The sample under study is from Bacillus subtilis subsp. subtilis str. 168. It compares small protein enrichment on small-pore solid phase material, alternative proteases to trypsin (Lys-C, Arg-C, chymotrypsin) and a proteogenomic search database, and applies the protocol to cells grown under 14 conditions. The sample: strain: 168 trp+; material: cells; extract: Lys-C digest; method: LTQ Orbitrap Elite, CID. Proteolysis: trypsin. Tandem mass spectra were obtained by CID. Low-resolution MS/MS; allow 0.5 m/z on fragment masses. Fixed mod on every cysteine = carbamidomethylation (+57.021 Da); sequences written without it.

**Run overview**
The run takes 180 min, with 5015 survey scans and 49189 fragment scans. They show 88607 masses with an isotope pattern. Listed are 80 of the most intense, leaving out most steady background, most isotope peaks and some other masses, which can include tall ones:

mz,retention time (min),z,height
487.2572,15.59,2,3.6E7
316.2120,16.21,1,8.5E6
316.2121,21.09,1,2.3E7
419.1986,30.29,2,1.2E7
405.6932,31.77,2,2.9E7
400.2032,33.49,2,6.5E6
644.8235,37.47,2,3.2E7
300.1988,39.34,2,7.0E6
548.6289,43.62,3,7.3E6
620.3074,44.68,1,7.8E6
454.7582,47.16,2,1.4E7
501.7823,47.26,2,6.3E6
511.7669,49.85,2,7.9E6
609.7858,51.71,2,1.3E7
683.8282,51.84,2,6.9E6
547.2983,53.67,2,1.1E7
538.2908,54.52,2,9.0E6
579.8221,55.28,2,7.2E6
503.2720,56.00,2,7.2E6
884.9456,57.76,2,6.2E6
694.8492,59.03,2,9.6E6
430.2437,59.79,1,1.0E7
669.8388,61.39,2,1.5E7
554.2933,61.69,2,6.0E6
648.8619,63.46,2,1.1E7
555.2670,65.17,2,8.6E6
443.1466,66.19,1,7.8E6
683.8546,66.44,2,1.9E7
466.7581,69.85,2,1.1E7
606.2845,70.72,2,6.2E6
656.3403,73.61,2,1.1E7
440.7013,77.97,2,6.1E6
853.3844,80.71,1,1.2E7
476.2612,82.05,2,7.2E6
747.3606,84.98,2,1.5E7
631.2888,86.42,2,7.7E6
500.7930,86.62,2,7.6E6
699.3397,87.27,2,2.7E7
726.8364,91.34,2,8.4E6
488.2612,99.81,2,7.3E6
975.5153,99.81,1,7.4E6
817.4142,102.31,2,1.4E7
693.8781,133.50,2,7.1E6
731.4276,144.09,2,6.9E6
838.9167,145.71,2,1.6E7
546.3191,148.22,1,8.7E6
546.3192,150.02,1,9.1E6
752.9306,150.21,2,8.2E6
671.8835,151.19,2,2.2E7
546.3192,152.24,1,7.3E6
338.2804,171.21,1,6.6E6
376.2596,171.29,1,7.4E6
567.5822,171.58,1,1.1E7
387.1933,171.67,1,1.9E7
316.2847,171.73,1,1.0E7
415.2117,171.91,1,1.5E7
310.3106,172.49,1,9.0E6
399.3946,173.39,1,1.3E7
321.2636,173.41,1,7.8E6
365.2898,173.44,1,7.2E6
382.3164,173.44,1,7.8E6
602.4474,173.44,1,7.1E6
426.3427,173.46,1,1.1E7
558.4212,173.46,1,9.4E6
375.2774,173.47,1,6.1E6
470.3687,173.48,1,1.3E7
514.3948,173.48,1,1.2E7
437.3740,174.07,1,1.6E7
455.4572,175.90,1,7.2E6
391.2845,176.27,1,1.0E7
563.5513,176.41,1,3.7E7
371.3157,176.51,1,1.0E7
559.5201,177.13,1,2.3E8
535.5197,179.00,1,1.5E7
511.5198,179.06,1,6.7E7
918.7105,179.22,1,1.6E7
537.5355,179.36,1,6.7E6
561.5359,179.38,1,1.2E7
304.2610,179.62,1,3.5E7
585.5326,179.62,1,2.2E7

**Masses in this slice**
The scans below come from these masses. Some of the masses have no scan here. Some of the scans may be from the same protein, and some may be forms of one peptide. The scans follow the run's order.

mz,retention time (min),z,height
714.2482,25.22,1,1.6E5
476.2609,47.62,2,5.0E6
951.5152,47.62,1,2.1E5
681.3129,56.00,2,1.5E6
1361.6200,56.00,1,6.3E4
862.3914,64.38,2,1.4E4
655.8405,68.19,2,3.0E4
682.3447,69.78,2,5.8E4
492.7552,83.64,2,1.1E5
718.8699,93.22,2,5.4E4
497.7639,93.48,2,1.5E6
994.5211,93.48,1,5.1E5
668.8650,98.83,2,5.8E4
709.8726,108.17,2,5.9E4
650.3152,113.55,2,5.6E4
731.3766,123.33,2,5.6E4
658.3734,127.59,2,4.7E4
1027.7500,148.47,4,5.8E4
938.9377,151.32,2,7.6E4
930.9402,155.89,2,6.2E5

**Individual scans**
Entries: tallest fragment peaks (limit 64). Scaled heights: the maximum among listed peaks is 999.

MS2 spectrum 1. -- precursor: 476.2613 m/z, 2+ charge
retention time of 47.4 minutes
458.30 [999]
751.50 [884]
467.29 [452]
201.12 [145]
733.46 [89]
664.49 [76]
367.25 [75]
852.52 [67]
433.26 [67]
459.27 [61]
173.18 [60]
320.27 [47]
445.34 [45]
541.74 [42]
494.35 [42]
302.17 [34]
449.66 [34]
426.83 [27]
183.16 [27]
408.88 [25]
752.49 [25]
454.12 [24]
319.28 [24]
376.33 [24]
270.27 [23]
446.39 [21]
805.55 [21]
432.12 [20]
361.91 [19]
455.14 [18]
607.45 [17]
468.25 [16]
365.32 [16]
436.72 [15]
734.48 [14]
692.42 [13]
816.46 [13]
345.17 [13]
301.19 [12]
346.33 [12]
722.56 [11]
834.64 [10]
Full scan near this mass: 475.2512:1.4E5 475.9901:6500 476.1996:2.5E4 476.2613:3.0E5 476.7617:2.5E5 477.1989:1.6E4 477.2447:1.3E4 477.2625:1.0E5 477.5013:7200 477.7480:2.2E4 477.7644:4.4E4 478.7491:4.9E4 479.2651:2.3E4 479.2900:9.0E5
Suggested sequence: VTSGLEFAK
ID confidence: confident
Source protein: Peptidyl-prolyl cis-trans isomerase B (ppiB, P35137)
What each peak is:
458.30 [999] = b5
751.50 [884] = y7
467.29 [452] = precursor-H2O^2
201.12 [145] = b2
733.46 [89] = y7-H2O
664.49 [76] = y6
367.25 [75] = none
852.52 [67] = y8
433.26 [67] = none
459.27 [61] = b5 iso1
173.18 [60] = a2
320.27 [47] = none
445.34 [45] = none
541.74 [42] = none
494.35 [42] = y4
302.17 [34] = none
449.66 [34] = none
426.83 [27] = y8^2
183.16 [27] = b2-H2O
408.88 [25] = none
752.49 [25] = y7 iso1
454.12 [24] = none
319.28 [24] = none
376.33 [24] = y7^2
270.27 [23] = b3-H2O
446.39 [21] = none
805.55 [21] = b8
432.12 [20] = none
361.91 [19] = none
455.14 [18] = none
607.45 [17] = none
468.25 [16] = none
365.32 [16] = y3
436.72 [15] = none
734.48 [14] = none
692.42 [13] = none
816.46 [13] = none
345.17 [13] = none
301.19 [12] = none
346.33 [12] = none
722.56 [11] = none
834.64 [10] = none

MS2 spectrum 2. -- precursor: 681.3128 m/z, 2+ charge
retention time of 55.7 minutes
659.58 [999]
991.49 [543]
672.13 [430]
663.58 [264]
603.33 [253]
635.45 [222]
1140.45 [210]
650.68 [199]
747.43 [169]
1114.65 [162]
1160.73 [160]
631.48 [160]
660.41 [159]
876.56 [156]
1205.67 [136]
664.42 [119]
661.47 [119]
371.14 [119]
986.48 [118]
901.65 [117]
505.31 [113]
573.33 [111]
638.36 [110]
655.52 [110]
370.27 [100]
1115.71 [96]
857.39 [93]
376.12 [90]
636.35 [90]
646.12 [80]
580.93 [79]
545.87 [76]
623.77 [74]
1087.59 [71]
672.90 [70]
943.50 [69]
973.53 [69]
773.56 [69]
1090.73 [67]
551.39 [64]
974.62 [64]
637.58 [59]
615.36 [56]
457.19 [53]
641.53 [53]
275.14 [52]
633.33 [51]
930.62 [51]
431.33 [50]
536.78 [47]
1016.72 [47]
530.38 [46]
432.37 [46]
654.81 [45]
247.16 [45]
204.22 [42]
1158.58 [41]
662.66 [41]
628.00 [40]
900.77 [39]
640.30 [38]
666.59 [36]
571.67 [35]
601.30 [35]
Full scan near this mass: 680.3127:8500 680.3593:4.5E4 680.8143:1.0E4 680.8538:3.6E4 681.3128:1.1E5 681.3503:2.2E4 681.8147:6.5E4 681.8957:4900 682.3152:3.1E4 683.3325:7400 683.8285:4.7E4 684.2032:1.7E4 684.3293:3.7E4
Suggested sequence: (carb)-IDVDENQETAGK
ID confidence: fairly confident
Source protein: Thioredoxin (trxA, P14949)
What each peak is:
659.58 [999] = none
991.49 [543] = y9
672.13 [430] = precursor-H2O^2
663.58 [264] = none
603.33 [253] = y11^2
635.45 [222] = none
1140.45 [210] = b10-H2O
650.68 [199] = none
747.43 [169] = y7
1114.65 [162] = none
1160.73 [160] = none
631.48 [160] = none
660.41 [159] = none
876.56 [156] = y8
1205.67 [136] = y11
664.42 [119] = none
661.47 [119] = none
371.14 [119] = b3
986.48 [118] = b8
901.65 [117] = none
505.31 [113] = y5
573.33 [111] = none
638.36 [110] = none
655.52 [110] = none
370.27 [100] = none
1115.71 [96] = none
857.39 [93] = b7
376.12 [90] = none
636.35 [90] = none
646.12 [80] = none
580.93 [79] = none
545.87 [76] = y10^2
623.77 [74] = none
1087.59 [71] = b9
672.90 [70] = none
943.50 [69] = none
973.53 [69] = y9-H2O
773.56 [69] = none
1090.73 [67] = none
551.39 [64] = none
974.62 [64] = none
637.58 [59] = none
615.36 [56] = none
457.19 [53] = none
641.53 [53] = none
275.14 [52] = y3
633.33 [51] = y6
930.62 [51] = none
431.33 [50] = none
536.78 [47] = none
1016.72 [47] = none
530.38 [46] = none
432.37 [46] = none
654.81 [45] = none
247.16 [45] = none
204.22 [42] = y2
1158.58 [41] = b10
662.66 [41] = none
628.00 [40] = none
900.77 [39] = none
640.30 [38] = none
666.59 [36] = none
571.67 [35] = none
601.30 [35] = none

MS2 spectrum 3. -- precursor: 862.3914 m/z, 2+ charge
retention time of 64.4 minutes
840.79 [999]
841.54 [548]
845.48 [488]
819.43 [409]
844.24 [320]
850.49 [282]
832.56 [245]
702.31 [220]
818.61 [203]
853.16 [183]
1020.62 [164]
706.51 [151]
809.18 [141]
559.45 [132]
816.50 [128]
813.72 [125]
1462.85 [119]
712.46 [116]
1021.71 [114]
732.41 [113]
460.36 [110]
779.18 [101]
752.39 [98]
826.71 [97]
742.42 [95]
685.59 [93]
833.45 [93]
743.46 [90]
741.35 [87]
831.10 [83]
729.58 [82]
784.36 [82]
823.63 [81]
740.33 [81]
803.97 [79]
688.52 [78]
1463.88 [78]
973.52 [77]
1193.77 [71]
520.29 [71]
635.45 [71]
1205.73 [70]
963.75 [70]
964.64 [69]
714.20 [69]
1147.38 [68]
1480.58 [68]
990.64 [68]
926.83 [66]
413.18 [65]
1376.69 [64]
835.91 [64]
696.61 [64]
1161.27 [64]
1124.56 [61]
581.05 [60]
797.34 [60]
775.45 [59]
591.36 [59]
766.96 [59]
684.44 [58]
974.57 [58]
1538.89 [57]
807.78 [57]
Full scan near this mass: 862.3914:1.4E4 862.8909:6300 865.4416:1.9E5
Suggested sequence: (carb)-NM(ox)SNGDVMKEVRVEG
ID confidence: tentative
Other contenders: NM(ox)SNGDVMK(carb)EVRVEG (doubtful)
Source protein: Peptidyl-prolyl cis-trans isomerase B (ppiB, P35137), if the peptide is right
What each peak is under the best match:
840.79 [999] = none
841.54 [548] = none
845.48 [488] = none
819.43 [409] = none
844.24 [320] = none
850.49 [282] = none
832.56 [245] = none
702.31 [220] = none
818.61 [203] = none
853.16 [183] = none
1020.62 [164] = none
706.51 [151] = none
809.18 [141] = none
559.45 [132] = y5
816.50 [128] = y7
813.72 [125] = none
1462.85 [119] = none
712.46 [116] = none
1021.71 [114] = none
732.41 [113] = none
460.36 [110] = y4
779.18 [101] = none
752.39 [98] = none
826.71 [97] = none
742.42 [95] = none
685.59 [93] = none
833.45 [93] = none
743.46 [90] = none
741.35 [87] = none
831.10 [83] = none
729.58 [82] = none
784.36 [82] = y14^2
823.63 [81] = none
740.33 [81] = none
803.97 [79] = none
688.52 [78] = y6
1463.88 [78] = none
973.52 [77] = none
1193.77 [71] = none
520.29 [71] = none
635.45 [71] = none
1205.73 [70] = none
963.75 [70] = none
964.64 [69] = none
714.20 [69] = none
1147.38 [68] = none
1480.58 [68] = none
990.64 [68] = none
926.83 [66] = none
413.18 [65] = none
1376.69 [64] = none
835.91 [64] = none
696.61 [64] = none
1161.27 [64] = none
1124.56 [61] = none
581.05 [60] = none
797.34 [60] = none
775.45 [59] = none
591.36 [59] = none
766.96 [59] = none
684.44 [58] = none
974.57 [58] = none
1538.89 [57] = none
807.78 [57] = none

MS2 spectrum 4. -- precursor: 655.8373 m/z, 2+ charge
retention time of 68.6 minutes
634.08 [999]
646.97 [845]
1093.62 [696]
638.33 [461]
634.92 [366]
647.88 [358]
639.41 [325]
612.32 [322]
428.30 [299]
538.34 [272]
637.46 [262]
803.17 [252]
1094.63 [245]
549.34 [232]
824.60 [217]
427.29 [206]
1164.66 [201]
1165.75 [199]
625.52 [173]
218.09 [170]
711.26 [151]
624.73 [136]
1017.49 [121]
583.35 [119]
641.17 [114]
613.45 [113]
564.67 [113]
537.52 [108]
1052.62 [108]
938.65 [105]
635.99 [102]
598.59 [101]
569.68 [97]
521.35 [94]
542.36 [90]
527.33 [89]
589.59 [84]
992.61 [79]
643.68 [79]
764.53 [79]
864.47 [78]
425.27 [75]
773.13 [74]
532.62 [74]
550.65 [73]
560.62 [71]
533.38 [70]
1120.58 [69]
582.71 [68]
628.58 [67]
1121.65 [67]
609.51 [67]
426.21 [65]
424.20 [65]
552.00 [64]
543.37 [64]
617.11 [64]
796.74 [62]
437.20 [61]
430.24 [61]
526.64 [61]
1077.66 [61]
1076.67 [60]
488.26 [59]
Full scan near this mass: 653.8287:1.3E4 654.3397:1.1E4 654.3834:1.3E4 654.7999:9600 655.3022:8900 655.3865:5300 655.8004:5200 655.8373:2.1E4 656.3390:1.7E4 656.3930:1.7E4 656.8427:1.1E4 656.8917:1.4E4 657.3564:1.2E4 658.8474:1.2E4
Suggested sequence: (carb)-GIFSVSRSTDAK
ID confidence: leaning
Source protein: Uncharacterized protein YozO (yozO, O31847), if the peptide is right
What each peak is:
634.08 [999] = b6
646.97 [845] = precursor-H2O^2
1093.62 [696] = b10
638.33 [461] = none
634.92 [366] = b6 iso1
647.88 [358] = none
639.41 [325] = none
612.32 [322] = none
428.30 [299] = none
538.34 [272] = none
637.46 [262] = none
803.17 [252] = none
1094.63 [245] = b10 iso1
549.34 [232] = y10^2
824.60 [217] = none
427.29 [206] = none
1164.66 [201] = b11
1165.75 [199] = none
625.52 [173] = none
218.09 [170] = y2
711.26 [151] = none
624.73 [136] = none
1017.49 [121] = none
583.35 [119] = none
641.17 [114] = none
613.45 [113] = none
564.67 [113] = none
537.52 [108] = none
1052.62 [108] = none
938.65 [105] = none
635.99 [102] = none
598.59 [101] = none
569.68 [97] = none
521.35 [94] = y5
542.36 [90] = none
527.33 [89] = none
589.59 [84] = none
992.61 [79] = none
643.68 [79] = none
764.53 [79] = y7
864.47 [78] = none
425.27 [75] = none
773.13 [74] = none
532.62 [74] = none
550.65 [73] = none
560.62 [71] = none
533.38 [70] = none
1120.58 [69] = none
582.71 [68] = none
628.58 [67] = none
1121.65 [67] = none
609.51 [67] = none
426.21 [65] = none
424.20 [65] = none
552.00 [64] = none
543.37 [64] = none
617.11 [64] = none
796.74 [62] = none
437.20 [61] = none
430.24 [61] = b4-H2O
526.64 [61] = none
1077.66 [61] = none
1076.67 [60] = b10-NH3
488.26 [59] = none

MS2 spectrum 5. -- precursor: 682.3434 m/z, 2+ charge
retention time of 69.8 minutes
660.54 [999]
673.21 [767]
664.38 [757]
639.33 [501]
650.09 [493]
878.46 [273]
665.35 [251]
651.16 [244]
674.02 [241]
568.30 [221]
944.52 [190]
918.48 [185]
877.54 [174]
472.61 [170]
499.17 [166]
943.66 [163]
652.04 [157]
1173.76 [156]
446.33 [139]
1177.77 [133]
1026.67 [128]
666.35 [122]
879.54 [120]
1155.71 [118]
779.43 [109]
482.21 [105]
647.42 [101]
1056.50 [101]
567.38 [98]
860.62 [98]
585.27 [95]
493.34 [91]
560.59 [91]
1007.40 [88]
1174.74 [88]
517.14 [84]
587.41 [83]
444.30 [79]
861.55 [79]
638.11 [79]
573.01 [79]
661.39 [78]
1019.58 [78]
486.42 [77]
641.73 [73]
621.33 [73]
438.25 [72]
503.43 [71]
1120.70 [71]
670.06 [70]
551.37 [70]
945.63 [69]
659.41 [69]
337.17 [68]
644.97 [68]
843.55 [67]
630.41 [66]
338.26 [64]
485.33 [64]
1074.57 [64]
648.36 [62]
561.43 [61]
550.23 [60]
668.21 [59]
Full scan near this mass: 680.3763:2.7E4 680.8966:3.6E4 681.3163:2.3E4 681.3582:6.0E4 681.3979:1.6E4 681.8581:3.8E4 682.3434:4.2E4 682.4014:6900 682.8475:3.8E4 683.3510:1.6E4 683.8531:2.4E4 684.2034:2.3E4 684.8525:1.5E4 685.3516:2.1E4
Suggested sequence: (carb)-AAENGVLYGTPTK
ID confidence: leaning
Source protein: Glutamate-1-semialdehyde 2,1-aminomutase 2 (gsaB, P71084), if the peptide is right
What each peak is:
660.54 [999] = none
673.21 [767] = precursor-H2O^2
664.38 [757] = none
639.33 [501] = none
650.09 [493] = none
878.46 [273] = y8
665.35 [251] = none
651.16 [244] = none
674.02 [241] = none
568.30 [221] = b6-NH3
944.52 [190] = none
918.48 [185] = b9
877.54 [174] = none
472.61 [170] = none
499.17 [166] = none
943.66 [163] = none
652.04 [157] = none
1173.76 [156] = none
446.33 [139] = y4
1177.77 [133] = none
1026.67 [128] = none
666.35 [122] = y6
879.54 [120] = y8 iso1
1155.71 [118] = none
779.43 [109] = y7
482.21 [105] = none
647.42 [101] = none
1056.50 [101] = none
567.38 [98] = none
860.62 [98] = none
585.27 [95] = b6
493.34 [91] = none
560.59 [91] = none
1007.40 [88] = none
1174.74 [88] = none
517.14 [84] = none
587.41 [83] = none
444.30 [79] = none
861.55 [79] = none
638.11 [79] = none
573.01 [79] = none
661.39 [78] = none
1019.58 [78] = b10
486.42 [77] = none
641.73 [73] = none
621.33 [73] = none
438.25 [72] = none
503.43 [71] = y5
1120.70 [71] = none
670.06 [70] = none
551.37 [70] = none
945.63 [69] = none
659.41 [69] = none
337.17 [68] = none
644.97 [68] = none
843.55 [67] = b8-H2O
630.41 [66] = none
338.26 [64] = none
485.33 [64] = y5-H2O
1074.57 [64] = none
648.36 [62] = none
561.43 [61] = none
550.23 [60] = none
668.21 [59] = none

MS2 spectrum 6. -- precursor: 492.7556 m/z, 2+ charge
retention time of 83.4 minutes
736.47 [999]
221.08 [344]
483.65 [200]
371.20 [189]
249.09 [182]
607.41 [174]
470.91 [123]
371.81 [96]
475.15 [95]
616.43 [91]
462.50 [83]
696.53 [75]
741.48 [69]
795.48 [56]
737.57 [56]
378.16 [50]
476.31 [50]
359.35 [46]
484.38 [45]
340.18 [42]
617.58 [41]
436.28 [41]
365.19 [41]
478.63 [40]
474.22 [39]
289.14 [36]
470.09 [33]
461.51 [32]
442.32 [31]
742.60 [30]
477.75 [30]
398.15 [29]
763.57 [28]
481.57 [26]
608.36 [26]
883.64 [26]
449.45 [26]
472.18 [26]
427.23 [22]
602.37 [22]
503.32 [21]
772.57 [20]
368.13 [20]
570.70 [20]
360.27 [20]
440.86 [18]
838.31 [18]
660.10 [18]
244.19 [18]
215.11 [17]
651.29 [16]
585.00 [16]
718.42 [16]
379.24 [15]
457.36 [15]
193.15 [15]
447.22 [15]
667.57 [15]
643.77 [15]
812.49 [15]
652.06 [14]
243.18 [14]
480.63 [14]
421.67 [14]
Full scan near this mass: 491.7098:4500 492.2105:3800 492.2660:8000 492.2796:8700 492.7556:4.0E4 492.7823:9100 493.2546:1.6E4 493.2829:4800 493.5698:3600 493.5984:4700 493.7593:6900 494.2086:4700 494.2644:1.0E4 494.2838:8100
Suggested sequence: TFELEFAK
ID confidence: confident
Source protein: Uncharacterized protein YozO (yozO, O31847)
What each peak is:
736.47 [999] = y6
221.08 [344] = a2
483.65 [200] = precursor-H2O^2
371.20 [189] = none
249.09 [182] = b2
607.41 [174] = y5
470.91 [123] = none
371.81 [96] = none
475.15 [95] = none
616.43 [91] = none
462.50 [83] = none
696.53 [75] = none
741.48 [69] = none
795.48 [56] = none
737.57 [56] = y6 iso1
378.16 [50] = b3
476.31 [50] = none
359.35 [46] = none
484.38 [45] = none
340.18 [42] = none
617.58 [41] = none
436.28 [41] = none
365.19 [41] = y3
478.63 [40] = none
474.22 [39] = none
289.14 [36] = none
470.09 [33] = none
461.51 [32] = none
442.32 [31] = y7^2
742.60 [30] = none
477.75 [30] = none
398.15 [29] = none
763.57 [28] = none
481.57 [26] = none
608.36 [26] = y5 iso1
883.64 [26] = none
449.45 [26] = none
472.18 [26] = none
427.23 [22] = none
602.37 [22] = b5-H2O
503.32 [21] = none
772.57 [20] = none
368.13 [20] = none
570.70 [20] = none
360.27 [20] = none
440.86 [18] = none
838.31 [18] = none
660.10 [18] = none
244.19 [18] = none
215.11 [17] = none
651.29 [16] = none
585.00 [16] = none
718.42 [16] = none
379.24 [15] = b3 iso1
457.36 [15] = none
193.15 [15] = none
447.22 [15] = none
667.57 [15] = none
643.77 [15] = none
812.49 [15] = none
652.06 [14] = none
243.18 [14] = none
480.63 [14] = none
421.67 [14] = none

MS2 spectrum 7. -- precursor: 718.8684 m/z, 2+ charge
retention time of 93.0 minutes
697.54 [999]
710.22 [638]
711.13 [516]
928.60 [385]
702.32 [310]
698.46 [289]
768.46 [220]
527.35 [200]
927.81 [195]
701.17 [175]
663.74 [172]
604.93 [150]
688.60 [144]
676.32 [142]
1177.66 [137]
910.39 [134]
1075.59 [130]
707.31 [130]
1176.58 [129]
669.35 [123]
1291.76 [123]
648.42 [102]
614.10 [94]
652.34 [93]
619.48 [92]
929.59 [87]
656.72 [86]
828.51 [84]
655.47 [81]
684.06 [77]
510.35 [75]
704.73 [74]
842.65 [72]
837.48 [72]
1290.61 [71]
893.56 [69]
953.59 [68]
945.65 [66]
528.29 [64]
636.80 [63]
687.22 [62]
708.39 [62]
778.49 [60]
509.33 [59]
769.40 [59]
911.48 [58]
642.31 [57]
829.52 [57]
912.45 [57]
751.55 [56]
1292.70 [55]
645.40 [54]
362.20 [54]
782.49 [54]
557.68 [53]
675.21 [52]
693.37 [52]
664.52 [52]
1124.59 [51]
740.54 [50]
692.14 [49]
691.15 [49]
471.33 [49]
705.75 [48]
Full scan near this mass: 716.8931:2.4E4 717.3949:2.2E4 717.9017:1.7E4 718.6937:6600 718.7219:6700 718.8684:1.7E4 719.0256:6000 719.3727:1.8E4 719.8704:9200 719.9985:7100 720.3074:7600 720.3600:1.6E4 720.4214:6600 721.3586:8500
Suggested sequence: (carb)-LRVDQICFTNK
ID confidence: leaning
Source protein: Uncharacterized protein YozO (yozO, O31847), if the peptide is right
What each peak is:
697.54 [999] = none
710.22 [638] = precursor-H2O^2
711.13 [516] = none
928.60 [385] = b7
702.32 [310] = none
698.46 [289] = none
768.46 [220] = b6
527.35 [200] = b4
927.81 [195] = none
701.17 [175] = none
663.74 [172] = none
604.93 [150] = none
688.60 [144] = none
676.32 [142] = none
1177.66 [137] = none
910.39 [134] = y7
1075.59 [130] = b8
707.31 [130] = none
1176.58 [129] = b9
669.35 [123] = y5
1291.76 [123] = none
648.42 [102] = none
614.10 [94] = none
652.34 [93] = y5-NH3
619.48 [92] = none
929.59 [87] = b7 iso1
656.72 [86] = none
828.51 [84] = none
655.47 [81] = b5
684.06 [77] = none
510.35 [75] = b4-NH3
704.73 [74] = none
842.65 [72] = none
837.48 [72] = none
1290.61 [71] = b10
893.56 [69] = none
953.59 [68] = none
945.65 [66] = none
528.29 [64] = b4 iso1
636.80 [63] = none
687.22 [62] = none
708.39 [62] = none
778.49 [60] = none
509.33 [59] = none
769.40 [59] = b6 iso1
911.48 [58] = none
642.31 [57] = none
829.52 [57] = none
912.45 [57] = none
751.55 [56] = b6-NH3
1292.70 [55] = none
645.40 [54] = none
362.20 [54] = y3
782.49 [54] = y6
557.68 [53] = none
675.21 [52] = none
693.37 [52] = none
664.52 [52] = none
1124.59 [51] = y9
740.54 [50] = a6
692.14 [49] = none
691.15 [49] = none
471.33 [49] = none
705.75 [48] = none

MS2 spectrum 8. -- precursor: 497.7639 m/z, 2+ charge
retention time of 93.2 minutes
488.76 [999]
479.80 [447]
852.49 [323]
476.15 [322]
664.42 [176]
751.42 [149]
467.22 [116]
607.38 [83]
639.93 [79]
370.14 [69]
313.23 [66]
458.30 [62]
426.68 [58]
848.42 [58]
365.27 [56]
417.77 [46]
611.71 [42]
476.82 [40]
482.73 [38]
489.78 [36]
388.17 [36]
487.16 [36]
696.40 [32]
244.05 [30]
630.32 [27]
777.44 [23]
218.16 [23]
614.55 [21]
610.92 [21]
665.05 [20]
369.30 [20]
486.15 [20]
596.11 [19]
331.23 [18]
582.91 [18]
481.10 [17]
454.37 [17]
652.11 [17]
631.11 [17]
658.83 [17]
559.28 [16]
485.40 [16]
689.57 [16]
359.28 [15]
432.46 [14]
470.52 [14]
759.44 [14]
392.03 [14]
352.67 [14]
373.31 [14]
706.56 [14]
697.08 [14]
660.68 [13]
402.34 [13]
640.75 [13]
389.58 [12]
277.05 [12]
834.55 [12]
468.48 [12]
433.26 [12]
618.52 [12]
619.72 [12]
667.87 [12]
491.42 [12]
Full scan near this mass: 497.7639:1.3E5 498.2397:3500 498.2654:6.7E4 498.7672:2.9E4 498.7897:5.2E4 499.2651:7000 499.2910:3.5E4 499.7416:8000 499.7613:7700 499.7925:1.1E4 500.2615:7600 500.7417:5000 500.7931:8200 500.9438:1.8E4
Compared with scan 1, this peptide measures about 43.01 Da heavier. Recurring here: scan 1's y3, y6, y7 and y8. Moved by the same mass: scan 1's b2 to 244.05, b8 to 848.42.
Suggested sequence: (carb)-VTSGLEFAK
ID confidence: fairly confident
Source protein: Peptidyl-prolyl cis-trans isomerase B (ppiB, P35137)
What each peak is:
488.76 [999] = precursor-H2O^2
479.80 [447] = none
852.49 [323] = y8
476.15 [322] = none
664.42 [176] = y6
751.42 [149] = y7
467.22 [116] = none
607.38 [83] = y5
639.93 [79] = none
370.14 [69] = b4-H2O
313.23 [66] = b3-H2O
458.30 [62] = none
426.68 [58] = none
848.42 [58] = b8
365.27 [56] = y3
417.77 [46] = none
611.71 [42] = none
476.82 [40] = none
482.73 [38] = none
489.78 [36] = none
388.17 [36] = b4
487.16 [36] = none
696.40 [32] = none
244.05 [30] = b2
630.32 [27] = b6
777.44 [23] = b7
218.16 [23] = y2
614.55 [21] = none
610.92 [21] = none
665.05 [20] = none
369.30 [20] = none
486.15 [20] = none
596.11 [19] = none
331.23 [18] = none
582.91 [18] = none
481.10 [17] = none
454.37 [17] = none
652.11 [17] = none
631.11 [17] = none
658.83 [17] = none
559.28 [16] = none
485.40 [16] = none
689.57 [16] = none
359.28 [15] = none
432.46 [14] = none
470.52 [14] = none
759.44 [14] = none
392.03 [14] = none
352.67 [14] = none
373.31 [14] = none
706.56 [14] = none
697.08 [14] = none
660.68 [13] = none
402.34 [13] = none
640.75 [13] = none
389.58 [12] = none
277.05 [12] = none
834.55 [12] = none
468.48 [12] = none
433.26 [12] = none
618.52 [12] = none
619.72 [12] = none
667.87 [12] = none
491.42 [12] = none

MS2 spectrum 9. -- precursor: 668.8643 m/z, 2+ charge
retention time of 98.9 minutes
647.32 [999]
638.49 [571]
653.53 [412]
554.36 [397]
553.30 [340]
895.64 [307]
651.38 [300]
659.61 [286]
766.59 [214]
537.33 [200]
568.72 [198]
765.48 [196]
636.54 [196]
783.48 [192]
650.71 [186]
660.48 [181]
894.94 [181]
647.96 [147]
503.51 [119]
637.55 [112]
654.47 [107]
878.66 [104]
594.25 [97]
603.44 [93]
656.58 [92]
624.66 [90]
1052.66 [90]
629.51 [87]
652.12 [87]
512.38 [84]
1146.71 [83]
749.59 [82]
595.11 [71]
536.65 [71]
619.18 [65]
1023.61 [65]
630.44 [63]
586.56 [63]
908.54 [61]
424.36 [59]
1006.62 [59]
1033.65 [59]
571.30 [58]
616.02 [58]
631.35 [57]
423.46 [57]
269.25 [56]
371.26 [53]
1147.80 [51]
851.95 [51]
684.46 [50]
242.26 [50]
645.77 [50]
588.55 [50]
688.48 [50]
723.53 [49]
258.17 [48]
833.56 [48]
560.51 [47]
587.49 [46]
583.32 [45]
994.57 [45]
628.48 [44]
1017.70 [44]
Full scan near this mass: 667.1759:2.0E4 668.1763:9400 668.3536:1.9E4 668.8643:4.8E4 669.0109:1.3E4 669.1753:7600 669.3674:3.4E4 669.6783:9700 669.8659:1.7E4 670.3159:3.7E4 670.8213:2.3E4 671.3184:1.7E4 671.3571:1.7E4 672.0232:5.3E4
Suggested sequence: EALQELVNK(carb)HL
ID confidence: fairly confident
Source protein: Thioredoxin (trxA, P14949)
What each peak is:
647.32 [999] = none
638.49 [571] = none
653.53 [412] = y5
554.36 [397] = y4
553.30 [340] = b5-H2O
895.64 [307] = y7
651.38 [300] = none
659.61 [286] = none
766.59 [214] = y6
537.33 [200] = y4-NH3
568.72 [198] = none
765.48 [196] = b7-H2O
636.54 [196] = y5-NH3
783.48 [192] = b7
650.71 [186] = none
660.48 [181] = none
894.94 [181] = none
647.96 [147] = none
503.51 [119] = y8-H2O^2
637.55 [112] = none
654.47 [107] = y5 iso1
878.66 [104] = y7-NH3
594.25 [97] = none
603.44 [93] = b10^2
656.58 [92] = none
624.66 [90] = none
1052.66 [90] = none
629.51 [87] = none
652.12 [87] = none
512.38 [84] = y8^2
1146.71 [83] = none
749.59 [82] = y6-NH3
595.11 [71] = none
536.65 [71] = none
619.18 [65] = none
1023.61 [65] = y8
630.44 [63] = none
586.56 [63] = none
908.54 [61] = none
424.36 [59] = b4-H2O
1006.62 [59] = y8-NH3
1033.65 [59] = none
571.30 [58] = b5
616.02 [58] = none
631.35 [57] = none
423.46 [57] = none
269.25 [56] = y2
371.26 [53] = none
1147.80 [51] = none
851.95 [51] = none
684.46 [50] = b6
242.26 [50] = none
645.77 [50] = none
588.55 [50] = none
688.48 [50] = none
723.53 [49] = none
258.17 [48] = none
833.56 [48] = none
560.51 [47] = none
587.49 [46] = none
583.32 [45] = none
994.57 [45] = none
628.48 [44] = none
1017.70 [44] = none

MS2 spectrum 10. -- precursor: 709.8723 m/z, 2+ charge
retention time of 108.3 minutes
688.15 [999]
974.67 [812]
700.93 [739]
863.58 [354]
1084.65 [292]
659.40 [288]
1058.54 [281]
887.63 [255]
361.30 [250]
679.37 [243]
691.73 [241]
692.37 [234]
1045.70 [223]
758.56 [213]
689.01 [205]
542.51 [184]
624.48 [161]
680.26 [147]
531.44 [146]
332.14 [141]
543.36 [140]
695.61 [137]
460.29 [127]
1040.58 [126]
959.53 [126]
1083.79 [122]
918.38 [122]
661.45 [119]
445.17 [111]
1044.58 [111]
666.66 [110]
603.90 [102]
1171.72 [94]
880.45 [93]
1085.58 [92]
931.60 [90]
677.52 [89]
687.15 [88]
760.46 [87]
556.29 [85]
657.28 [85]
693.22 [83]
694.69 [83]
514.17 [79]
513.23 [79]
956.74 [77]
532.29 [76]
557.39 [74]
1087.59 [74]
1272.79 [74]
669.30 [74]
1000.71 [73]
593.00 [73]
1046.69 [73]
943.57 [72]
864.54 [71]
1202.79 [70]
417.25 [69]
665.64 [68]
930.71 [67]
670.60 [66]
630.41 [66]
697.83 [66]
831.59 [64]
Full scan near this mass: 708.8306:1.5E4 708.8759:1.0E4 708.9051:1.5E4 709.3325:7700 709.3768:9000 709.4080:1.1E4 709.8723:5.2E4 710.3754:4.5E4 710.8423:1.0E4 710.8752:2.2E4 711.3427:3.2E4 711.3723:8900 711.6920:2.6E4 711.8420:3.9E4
Suggested sequence: DTDLSEVQAVLTK
ID confidence: confident
Source protein: Uncharacterized protein YozO (yozO, O31847)
What each peak is:
688.15 [999] = none
974.67 [812] = y9
700.93 [739] = precursor-H2O^2
863.58 [354] = none
1084.65 [292] = none
659.40 [288] = y6
1058.54 [281] = b10
887.63 [255] = y8
361.30 [250] = y3
679.37 [243] = none
691.73 [241] = none
692.37 [234] = none
1045.70 [223] = none
758.56 [213] = y7
689.01 [205] = none
542.51 [184] = none
624.48 [161] = none
680.26 [147] = none
531.44 [146] = y5
332.14 [141] = b3
543.36 [140] = none
695.61 [137] = none
460.29 [127] = y4
1040.58 [126] = b10-H2O
959.53 [126] = b9
1083.79 [122] = none
918.38 [122] = none
661.45 [119] = b6
445.17 [111] = b4
1044.58 [111] = none
666.66 [110] = none
603.90 [102] = none
1171.72 [94] = b11
880.45 [93] = none
1085.58 [92] = none
931.60 [90] = none
677.52 [89] = none
687.15 [88] = none
760.46 [87] = b7
556.29 [85] = none
657.28 [85] = none
693.22 [83] = none
694.69 [83] = none
514.17 [79] = b5-H2O
513.23 [79] = none
956.74 [77] = y9-H2O
532.29 [76] = b5
557.39 [74] = none
1087.59 [74] = y10
1272.79 [74] = b12
669.30 [74] = none
1000.71 [73] = none
593.00 [73] = y11-H2O^2
1046.69 [73] = none
943.57 [72] = none
864.54 [71] = none
1202.79 [70] = y11
417.25 [69] = a4
665.64 [68] = none
930.71 [67] = none
670.60 [66] = none
630.41 [66] = none
697.83 [66] = none
831.59 [64] = none

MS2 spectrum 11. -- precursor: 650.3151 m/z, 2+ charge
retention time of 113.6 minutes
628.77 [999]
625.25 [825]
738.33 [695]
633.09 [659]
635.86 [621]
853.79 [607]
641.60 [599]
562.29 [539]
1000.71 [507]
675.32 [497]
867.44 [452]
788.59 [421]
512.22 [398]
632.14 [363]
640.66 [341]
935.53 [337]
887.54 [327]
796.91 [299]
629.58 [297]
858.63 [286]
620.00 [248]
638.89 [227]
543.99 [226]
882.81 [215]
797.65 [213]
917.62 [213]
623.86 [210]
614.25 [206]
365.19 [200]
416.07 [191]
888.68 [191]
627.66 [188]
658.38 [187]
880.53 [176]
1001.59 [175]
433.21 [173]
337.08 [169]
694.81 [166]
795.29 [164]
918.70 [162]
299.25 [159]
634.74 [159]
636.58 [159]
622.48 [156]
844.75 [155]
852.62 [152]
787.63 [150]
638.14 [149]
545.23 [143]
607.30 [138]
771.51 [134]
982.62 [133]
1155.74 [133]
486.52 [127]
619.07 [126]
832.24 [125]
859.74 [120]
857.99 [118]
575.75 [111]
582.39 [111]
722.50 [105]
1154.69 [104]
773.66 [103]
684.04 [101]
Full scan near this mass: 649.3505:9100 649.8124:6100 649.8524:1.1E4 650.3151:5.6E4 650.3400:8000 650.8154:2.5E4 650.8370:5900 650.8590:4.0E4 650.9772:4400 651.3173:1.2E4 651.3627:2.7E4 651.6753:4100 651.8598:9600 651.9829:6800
Suggested sequence: (carb)-TGYFLLEDGNK
ID confidence: fairly confident
Source protein: Peptidyl-prolyl cis-trans isomerase B (ppiB, P35137)
What each peak is:
628.77 [999] = none
625.25 [825] = b5
738.33 [695] = b6
633.09 [659] = none
635.86 [621] = none
853.79 [607] = none
641.60 [599] = precursor-H2O^2
562.29 [539] = y5
1000.71 [507] = none
675.32 [497] = y6
867.44 [452] = b7
788.59 [421] = y7
512.22 [398] = b4
632.14 [363] = none
640.66 [341] = none
935.53 [337] = y8
887.54 [327] = none
796.91 [299] = none
629.58 [297] = none
858.63 [286] = none
620.00 [248] = none
638.89 [227] = none
543.99 [226] = none
882.81 [215] = none
797.65 [213] = none
917.62 [213] = none
623.86 [210] = none
614.25 [206] = none
365.19 [200] = b3
416.07 [191] = none
888.68 [191] = none
627.66 [188] = none
658.38 [187] = none
880.53 [176] = none
1001.59 [175] = none
433.21 [173] = y4
337.08 [169] = a3
694.81 [166] = none
795.29 [164] = none
918.70 [162] = none
299.25 [159] = none
634.74 [159] = none
636.58 [159] = none
622.48 [156] = none
844.75 [155] = none
852.62 [152] = none
787.63 [150] = none
638.14 [149] = none
545.23 [143] = none
607.30 [138] = b5-H2O
771.51 [134] = none
982.62 [133] = none
1155.74 [133] = none
486.52 [127] = none
619.07 [126] = none
832.24 [125] = none
859.74 [120] = none
857.99 [118] = none
575.75 [111] = none
582.39 [111] = none
722.50 [105] = none
1154.69 [104] = none
773.66 [103] = none
684.04 [101] = none

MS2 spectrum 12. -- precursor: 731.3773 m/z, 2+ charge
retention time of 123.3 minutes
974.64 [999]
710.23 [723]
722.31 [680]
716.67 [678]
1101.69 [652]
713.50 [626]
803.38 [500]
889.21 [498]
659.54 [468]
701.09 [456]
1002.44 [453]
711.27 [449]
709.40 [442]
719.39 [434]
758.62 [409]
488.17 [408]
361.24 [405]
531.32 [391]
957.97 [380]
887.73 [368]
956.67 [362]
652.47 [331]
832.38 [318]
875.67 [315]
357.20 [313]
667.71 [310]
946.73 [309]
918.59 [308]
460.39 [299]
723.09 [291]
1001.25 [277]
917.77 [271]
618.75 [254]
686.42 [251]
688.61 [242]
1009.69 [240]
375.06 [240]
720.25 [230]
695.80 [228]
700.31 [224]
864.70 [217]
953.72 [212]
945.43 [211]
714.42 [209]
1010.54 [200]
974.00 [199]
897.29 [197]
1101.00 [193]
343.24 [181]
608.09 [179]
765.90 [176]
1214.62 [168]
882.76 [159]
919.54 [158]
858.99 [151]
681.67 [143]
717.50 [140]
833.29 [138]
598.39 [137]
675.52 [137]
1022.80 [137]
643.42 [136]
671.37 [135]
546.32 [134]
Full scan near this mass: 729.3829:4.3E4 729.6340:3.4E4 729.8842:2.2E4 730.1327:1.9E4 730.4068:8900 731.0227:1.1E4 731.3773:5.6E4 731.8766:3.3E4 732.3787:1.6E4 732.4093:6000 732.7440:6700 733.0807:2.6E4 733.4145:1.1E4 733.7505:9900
Relative to scan 10, the neutral mass is about 43.01 Da heavier. Recurring here: that scan's y3, y4, y5, y6, y7, y8 and y9. Shifted by that mass: scan 10's b3 to 375.06, b4 to 488.17, b7 to 803.38, b9 to 1002.44, b10 to 1101.69.
Suggested sequence: (carb)-DTDLSEVQAVLTK
ID confidence: fairly confident
Source protein: Uncharacterized protein YozO (yozO, O31847)
What each peak is:
974.64 [999] = y9
710.23 [723] = none
722.31 [680] = precursor-H2O^2
716.67 [678] = none
1101.69 [652] = b10
713.50 [626] = none
803.38 [500] = b7
889.21 [498] = none
659.54 [468] = y6
701.09 [456] = none
1002.44 [453] = b9
711.27 [449] = none
709.40 [442] = none
719.39 [434] = none
758.62 [409] = y7
488.17 [408] = b4
361.24 [405] = y3
531.32 [391] = y5
957.97 [380] = none
887.73 [368] = y8
956.67 [362] = none
652.47 [331] = y12^2
832.38 [318] = none
875.67 [315] = none
357.20 [313] = b3-H2O
667.71 [310] = none
946.73 [309] = none
918.59 [308] = none
460.39 [299] = y4
723.09 [291] = none
1001.25 [277] = none
917.77 [271] = none
618.75 [254] = none
686.42 [251] = b6-H2O
688.61 [242] = none
1009.69 [240] = none
375.06 [240] = b3
720.25 [230] = none
695.80 [228] = none
700.31 [224] = none
864.70 [217] = none
953.72 [212] = none
945.43 [211] = none
714.42 [209] = none
1010.54 [200] = none
974.00 [199] = none
897.29 [197] = none
1101.00 [193] = none
343.24 [181] = y3-H2O
608.09 [179] = none
765.90 [176] = none
1214.62 [168] = b11
882.76 [159] = none
919.54 [158] = none
858.99 [151] = none
681.67 [143] = none
717.50 [140] = none
833.29 [138] = none
598.39 [137] = none
675.52 [137] = none
1022.80 [137] = none
643.42 [136] = none
671.37 [135] = none
546.32 [134] = none

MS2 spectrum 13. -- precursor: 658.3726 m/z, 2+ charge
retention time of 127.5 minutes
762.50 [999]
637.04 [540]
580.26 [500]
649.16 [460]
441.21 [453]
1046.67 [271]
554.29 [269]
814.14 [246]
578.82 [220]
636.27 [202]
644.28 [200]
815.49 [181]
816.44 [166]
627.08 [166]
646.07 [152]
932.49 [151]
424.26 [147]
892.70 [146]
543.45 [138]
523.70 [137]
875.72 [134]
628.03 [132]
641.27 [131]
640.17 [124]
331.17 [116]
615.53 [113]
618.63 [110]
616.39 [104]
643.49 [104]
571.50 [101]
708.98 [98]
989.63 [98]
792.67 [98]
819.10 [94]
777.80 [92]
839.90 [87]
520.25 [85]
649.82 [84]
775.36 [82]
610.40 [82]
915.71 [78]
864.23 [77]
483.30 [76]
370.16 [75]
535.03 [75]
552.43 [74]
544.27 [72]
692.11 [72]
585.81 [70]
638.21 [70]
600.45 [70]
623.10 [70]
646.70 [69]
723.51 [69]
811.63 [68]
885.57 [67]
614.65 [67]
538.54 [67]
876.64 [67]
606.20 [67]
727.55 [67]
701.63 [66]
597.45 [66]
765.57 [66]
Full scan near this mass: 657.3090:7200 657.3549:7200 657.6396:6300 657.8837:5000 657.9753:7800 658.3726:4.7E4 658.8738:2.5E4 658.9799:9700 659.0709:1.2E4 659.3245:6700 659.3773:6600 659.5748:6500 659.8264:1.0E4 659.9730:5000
Suggested sequence: (carb)-IIGGGLPIGAYGGK
ID confidence: fairly confident
Source protein: Glutamate-1-semialdehyde 2,1-aminomutase 2 (gsaB, P71084)
What each peak is:
762.50 [999] = y8
637.04 [540] = none
580.26 [500] = y13^2
649.16 [460] = precursor-H2O^2
441.21 [453] = b5
1046.67 [271] = y12
554.29 [269] = b6
814.14 [246] = none
578.82 [220] = none
636.27 [202] = none
644.28 [200] = none
815.49 [181] = none
816.44 [166] = none
627.08 [166] = none
646.07 [152] = none
932.49 [151] = y10
424.26 [147] = y4
892.70 [146] = b10
543.45 [138] = none
523.70 [137] = none
875.72 [134] = y9
628.03 [132] = none
641.27 [131] = none
640.17 [124] = none
331.17 [116] = none
615.53 [113] = none
618.63 [110] = none
616.39 [104] = none
643.49 [104] = none
571.50 [101] = none
708.98 [98] = none
989.63 [98] = y11
792.67 [98] = none
819.10 [94] = none
777.80 [92] = none
839.90 [87] = none
520.25 [85] = none
649.82 [84] = none
775.36 [82] = none
610.40 [82] = none
915.71 [78] = none
864.23 [77] = none
483.30 [76] = none
370.16 [75] = none
535.03 [75] = none
552.43 [74] = y6
544.27 [72] = none
692.11 [72] = none
585.81 [70] = none
638.21 [70] = none
600.45 [70] = none
623.10 [70] = none
646.70 [69] = none
723.51 [69] = none
811.63 [68] = none
885.57 [67] = none
614.65 [67] = none
538.54 [67] = none
876.64 [67] = y9 iso1
606.20 [67] = none
727.55 [67] = none
701.63 [66] = none
597.45 [66] = none
765.57 [66] = none

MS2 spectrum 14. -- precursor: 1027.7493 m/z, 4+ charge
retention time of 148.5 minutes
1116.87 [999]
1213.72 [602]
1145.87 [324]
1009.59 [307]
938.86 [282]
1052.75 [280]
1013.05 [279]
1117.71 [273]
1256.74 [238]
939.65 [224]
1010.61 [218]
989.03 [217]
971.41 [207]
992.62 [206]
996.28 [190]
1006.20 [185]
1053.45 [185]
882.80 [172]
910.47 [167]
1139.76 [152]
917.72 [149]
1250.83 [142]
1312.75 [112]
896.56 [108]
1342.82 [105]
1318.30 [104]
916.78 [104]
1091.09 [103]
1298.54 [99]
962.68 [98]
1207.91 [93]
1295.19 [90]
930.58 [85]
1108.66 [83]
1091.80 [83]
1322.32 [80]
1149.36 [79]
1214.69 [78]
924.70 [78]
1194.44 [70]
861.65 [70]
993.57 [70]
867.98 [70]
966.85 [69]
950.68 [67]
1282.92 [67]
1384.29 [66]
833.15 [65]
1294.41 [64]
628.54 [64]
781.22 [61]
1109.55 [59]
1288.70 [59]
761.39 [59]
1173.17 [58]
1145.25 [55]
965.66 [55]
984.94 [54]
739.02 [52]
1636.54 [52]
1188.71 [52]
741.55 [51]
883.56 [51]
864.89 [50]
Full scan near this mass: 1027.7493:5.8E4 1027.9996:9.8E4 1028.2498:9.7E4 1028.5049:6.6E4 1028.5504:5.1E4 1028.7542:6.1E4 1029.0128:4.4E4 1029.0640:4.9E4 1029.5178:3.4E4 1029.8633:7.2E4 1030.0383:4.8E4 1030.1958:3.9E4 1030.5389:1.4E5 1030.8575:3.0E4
Suggested sequence: no peptide assigned

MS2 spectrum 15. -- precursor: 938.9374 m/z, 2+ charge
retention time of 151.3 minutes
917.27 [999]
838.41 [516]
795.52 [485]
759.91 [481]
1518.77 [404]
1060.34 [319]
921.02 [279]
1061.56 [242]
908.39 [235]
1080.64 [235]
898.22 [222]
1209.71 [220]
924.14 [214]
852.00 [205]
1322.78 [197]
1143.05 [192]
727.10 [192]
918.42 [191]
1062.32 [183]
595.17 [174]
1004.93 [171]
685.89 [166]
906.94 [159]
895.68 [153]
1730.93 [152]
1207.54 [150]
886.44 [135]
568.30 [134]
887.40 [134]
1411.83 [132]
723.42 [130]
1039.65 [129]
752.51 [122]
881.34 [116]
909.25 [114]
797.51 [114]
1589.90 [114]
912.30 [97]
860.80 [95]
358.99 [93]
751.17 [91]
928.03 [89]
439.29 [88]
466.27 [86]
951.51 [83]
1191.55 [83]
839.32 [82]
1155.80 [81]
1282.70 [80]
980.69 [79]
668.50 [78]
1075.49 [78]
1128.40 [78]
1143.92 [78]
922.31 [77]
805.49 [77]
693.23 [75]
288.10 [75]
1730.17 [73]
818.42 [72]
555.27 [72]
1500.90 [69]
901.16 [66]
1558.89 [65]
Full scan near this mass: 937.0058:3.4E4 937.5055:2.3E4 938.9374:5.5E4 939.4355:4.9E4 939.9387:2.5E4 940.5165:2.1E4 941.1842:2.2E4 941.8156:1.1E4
Suggested sequence: (carb)-MIAPVLEELDQEM(ox)GDK
ID confidence: fairly confident
Source protein: Thioredoxin (trxA, P14949)
What each peak is:
917.27 [999] = none
838.41 [516] = y7
795.52 [485] = y14^2
759.91 [481] = y13^2
1518.77 [404] = y13
1060.34 [319] = none
921.02 [279] = none
1061.56 [242] = none
908.39 [235] = none
1080.64 [235] = y9
898.22 [222] = none
1209.71 [220] = y10
924.14 [214] = none
852.00 [205] = y15^2
1322.78 [197] = y11
1143.05 [192] = none
727.10 [192] = none
918.42 [191] = none
1062.32 [183] = none
595.17 [174] = y5
1004.93 [171] = none
685.89 [166] = none
906.94 [159] = none
895.68 [153] = none
1730.93 [152] = b15
1207.54 [150] = none
886.44 [135] = none
568.30 [134] = none
887.40 [134] = none
1411.83 [132] = b12
723.42 [130] = y6
1039.65 [129] = b9
752.51 [122] = none
881.34 [116] = none
909.25 [114] = none
797.51 [114] = b7
1589.90 [114] = y14
912.30 [97] = none
860.80 [95] = none
358.99 [93] = none
751.17 [91] = y13-H2O^2
928.03 [89] = none
439.29 [88] = none
466.27 [86] = y4
951.51 [83] = y8
1191.55 [83] = y10-H2O
839.32 [82] = y7 iso1
1155.80 [81] = none
1282.70 [80] = b11
980.69 [79] = none
668.50 [78] = b6
1075.49 [78] = none
1128.40 [78] = none
1143.92 [78] = none
922.31 [77] = none
805.49 [77] = none
693.23 [75] = none
288.10 [75] = b2
1730.17 [73] = none
818.42 [72] = none
555.27 [72] = b5
1500.90 [69] = y13-H2O
901.16 [66] = none
1558.89 [65] = b13

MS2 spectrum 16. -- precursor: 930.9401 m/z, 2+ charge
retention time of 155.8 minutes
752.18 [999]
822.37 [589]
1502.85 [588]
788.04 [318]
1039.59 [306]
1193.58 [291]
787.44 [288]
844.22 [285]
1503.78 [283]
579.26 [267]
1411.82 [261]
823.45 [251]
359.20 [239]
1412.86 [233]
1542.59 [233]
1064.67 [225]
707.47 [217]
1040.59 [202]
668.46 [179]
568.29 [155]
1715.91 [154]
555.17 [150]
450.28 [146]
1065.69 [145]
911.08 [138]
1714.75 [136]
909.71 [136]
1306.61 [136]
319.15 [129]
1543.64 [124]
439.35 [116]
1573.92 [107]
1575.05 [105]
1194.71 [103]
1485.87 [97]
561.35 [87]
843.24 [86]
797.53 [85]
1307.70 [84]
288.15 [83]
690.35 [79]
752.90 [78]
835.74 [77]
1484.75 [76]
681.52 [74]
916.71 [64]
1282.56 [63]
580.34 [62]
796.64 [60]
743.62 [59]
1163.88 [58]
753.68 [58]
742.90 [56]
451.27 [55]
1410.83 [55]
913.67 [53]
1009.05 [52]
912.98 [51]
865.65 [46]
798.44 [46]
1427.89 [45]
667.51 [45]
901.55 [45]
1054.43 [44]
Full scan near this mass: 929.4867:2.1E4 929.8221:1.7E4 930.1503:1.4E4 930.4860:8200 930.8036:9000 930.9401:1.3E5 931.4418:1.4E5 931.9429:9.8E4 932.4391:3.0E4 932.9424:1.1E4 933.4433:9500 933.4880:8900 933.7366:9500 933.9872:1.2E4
Relative to scan 15, the neutral mass is about 15.99 Da lighter. Recurring here: that scan's b2, b5, b6, b7, b9, b11 and b12. Shifted by that mass: that scan's b13 to 1542.59, b15 to 1714.75, y4 to 450.28, y5 to 579.26, y6 to 707.47.
Suggested sequence: (carb)-MIAPVLEELDQEMGDK
ID confidence: fairly confident
Source protein: Thioredoxin (trxA, P14949)
What each peak is:
752.18 [999] = y13^2
822.37 [589] = y7
1502.85 [588] = y13
788.04 [318] = none
1039.59 [306] = b9
1193.58 [291] = y10
787.44 [288] = y14^2
844.22 [285] = y15^2
1503.78 [283] = y13 iso1
579.26 [267] = y5
1411.82 [261] = b12
823.45 [251] = y7 iso1
359.20 [239] = b3
1412.86 [233] = b12 iso1
1542.59 [233] = b13
1064.67 [225] = y9
707.47 [217] = y6
1040.59 [202] = b9 iso1
668.46 [179] = b6
568.29 [155] = none
1715.91 [154] = b15 iso1
555.17 [150] = b5
450.28 [146] = y4
1065.69 [145] = y9 iso1
911.08 [138] = none
1714.75 [136] = b15
909.71 [136] = none
1306.61 [136] = y11
319.15 [129] = y3
1543.64 [124] = b13 iso1
439.35 [116] = none
1573.92 [107] = y14
1575.05 [105] = y14 iso1
1194.71 [103] = y10 iso1
1485.87 [97] = y13-NH3
561.35 [87] = y5-H2O
843.24 [86] = none
797.53 [85] = b7
1307.70 [84] = y11 iso1
288.15 [83] = b2
690.35 [79] = y6-NH3
752.90 [78] = none
835.74 [77] = none
1484.75 [76] = y13-H2O
681.52 [74] = none
916.71 [64] = none
1282.56 [63] = b11
580.34 [62] = y5 iso1
796.64 [60] = none
743.62 [59] = none
1163.88 [58] = none
753.68 [58] = none
742.90 [56] = y13-H2O^2
451.27 [55] = y4 iso1
1410.83 [55] = none
913.67 [53] = none
1009.05 [52] = none
912.98 [51] = none
865.65 [46] = none
798.44 [46] = b7 iso1
1427.89 [45] = none
667.51 [45] = none
901.55 [45] = none
1054.43 [44] = none

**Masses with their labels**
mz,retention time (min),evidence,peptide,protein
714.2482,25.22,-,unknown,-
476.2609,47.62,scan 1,VTSGLEFAK,ppiB
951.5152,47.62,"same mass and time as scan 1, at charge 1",VTSGLEFAK,ppiB
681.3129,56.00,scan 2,(carb)-IDVDENQETAGK,trxA
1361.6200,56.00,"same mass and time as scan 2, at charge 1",(carb)-IDVDENQETAGK,trxA
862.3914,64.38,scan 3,(carb)-NM(ox)SNGDVMKEVRVEG (uncertain),"ppiB, if the peptide is right"
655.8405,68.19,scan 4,(carb)-GIFSVSRSTDAK (uncertain),"yozO, if the peptide is right"
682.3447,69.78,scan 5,(carb)-AAENGVLYGTPTK (uncertain),"gsaB, if the peptide is right"
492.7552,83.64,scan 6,TFELEFAK,yozO
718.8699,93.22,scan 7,(carb)-LRVDQICFTNK (uncertain),"yozO, if the peptide is right"
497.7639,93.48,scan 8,(carb)-VTSGLEFAK,ppiB
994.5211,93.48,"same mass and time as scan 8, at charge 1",(carb)-VTSGLEFAK,ppiB
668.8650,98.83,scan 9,EALQELVNK(carb)HL,trxA
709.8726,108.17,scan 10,DTDLSEVQAVLTK,yozO
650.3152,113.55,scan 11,(carb)-TGYFLLEDGNK,ppiB
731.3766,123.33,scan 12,(carb)-DTDLSEVQAVLTK,yozO
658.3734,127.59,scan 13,(carb)-IIGGGLPIGAYGGK,gsaB
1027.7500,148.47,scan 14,unknown,-
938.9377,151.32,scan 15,(carb)-MIAPVLEELDQEM(ox)GDK,trxA
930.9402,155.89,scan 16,(carb)-MIAPVLEELDQEMGDK,trxA

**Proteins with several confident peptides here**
- Scans 1, 8 and 11: 2 peptides of Peptidyl-prolyl cis-trans isomerase B (ppiB, P35137). These scans cover residues 3-13 and 120-128 of its 143 residues. Scan 3 may belong here too.
- Scans 2, 9, 15 and 16: 3 peptides of Thioredoxin (trxA, P14949). These scans cover residues 34-49, 55-66 and 94-104 of its 104 residues.
- Scans 6, 10 and 12: 2 peptides of Uncharacterized protein YozO (yozO, O31847). These scans cover residues 90-110 of its 114 residues. Scans 4 and 7 may belong here too.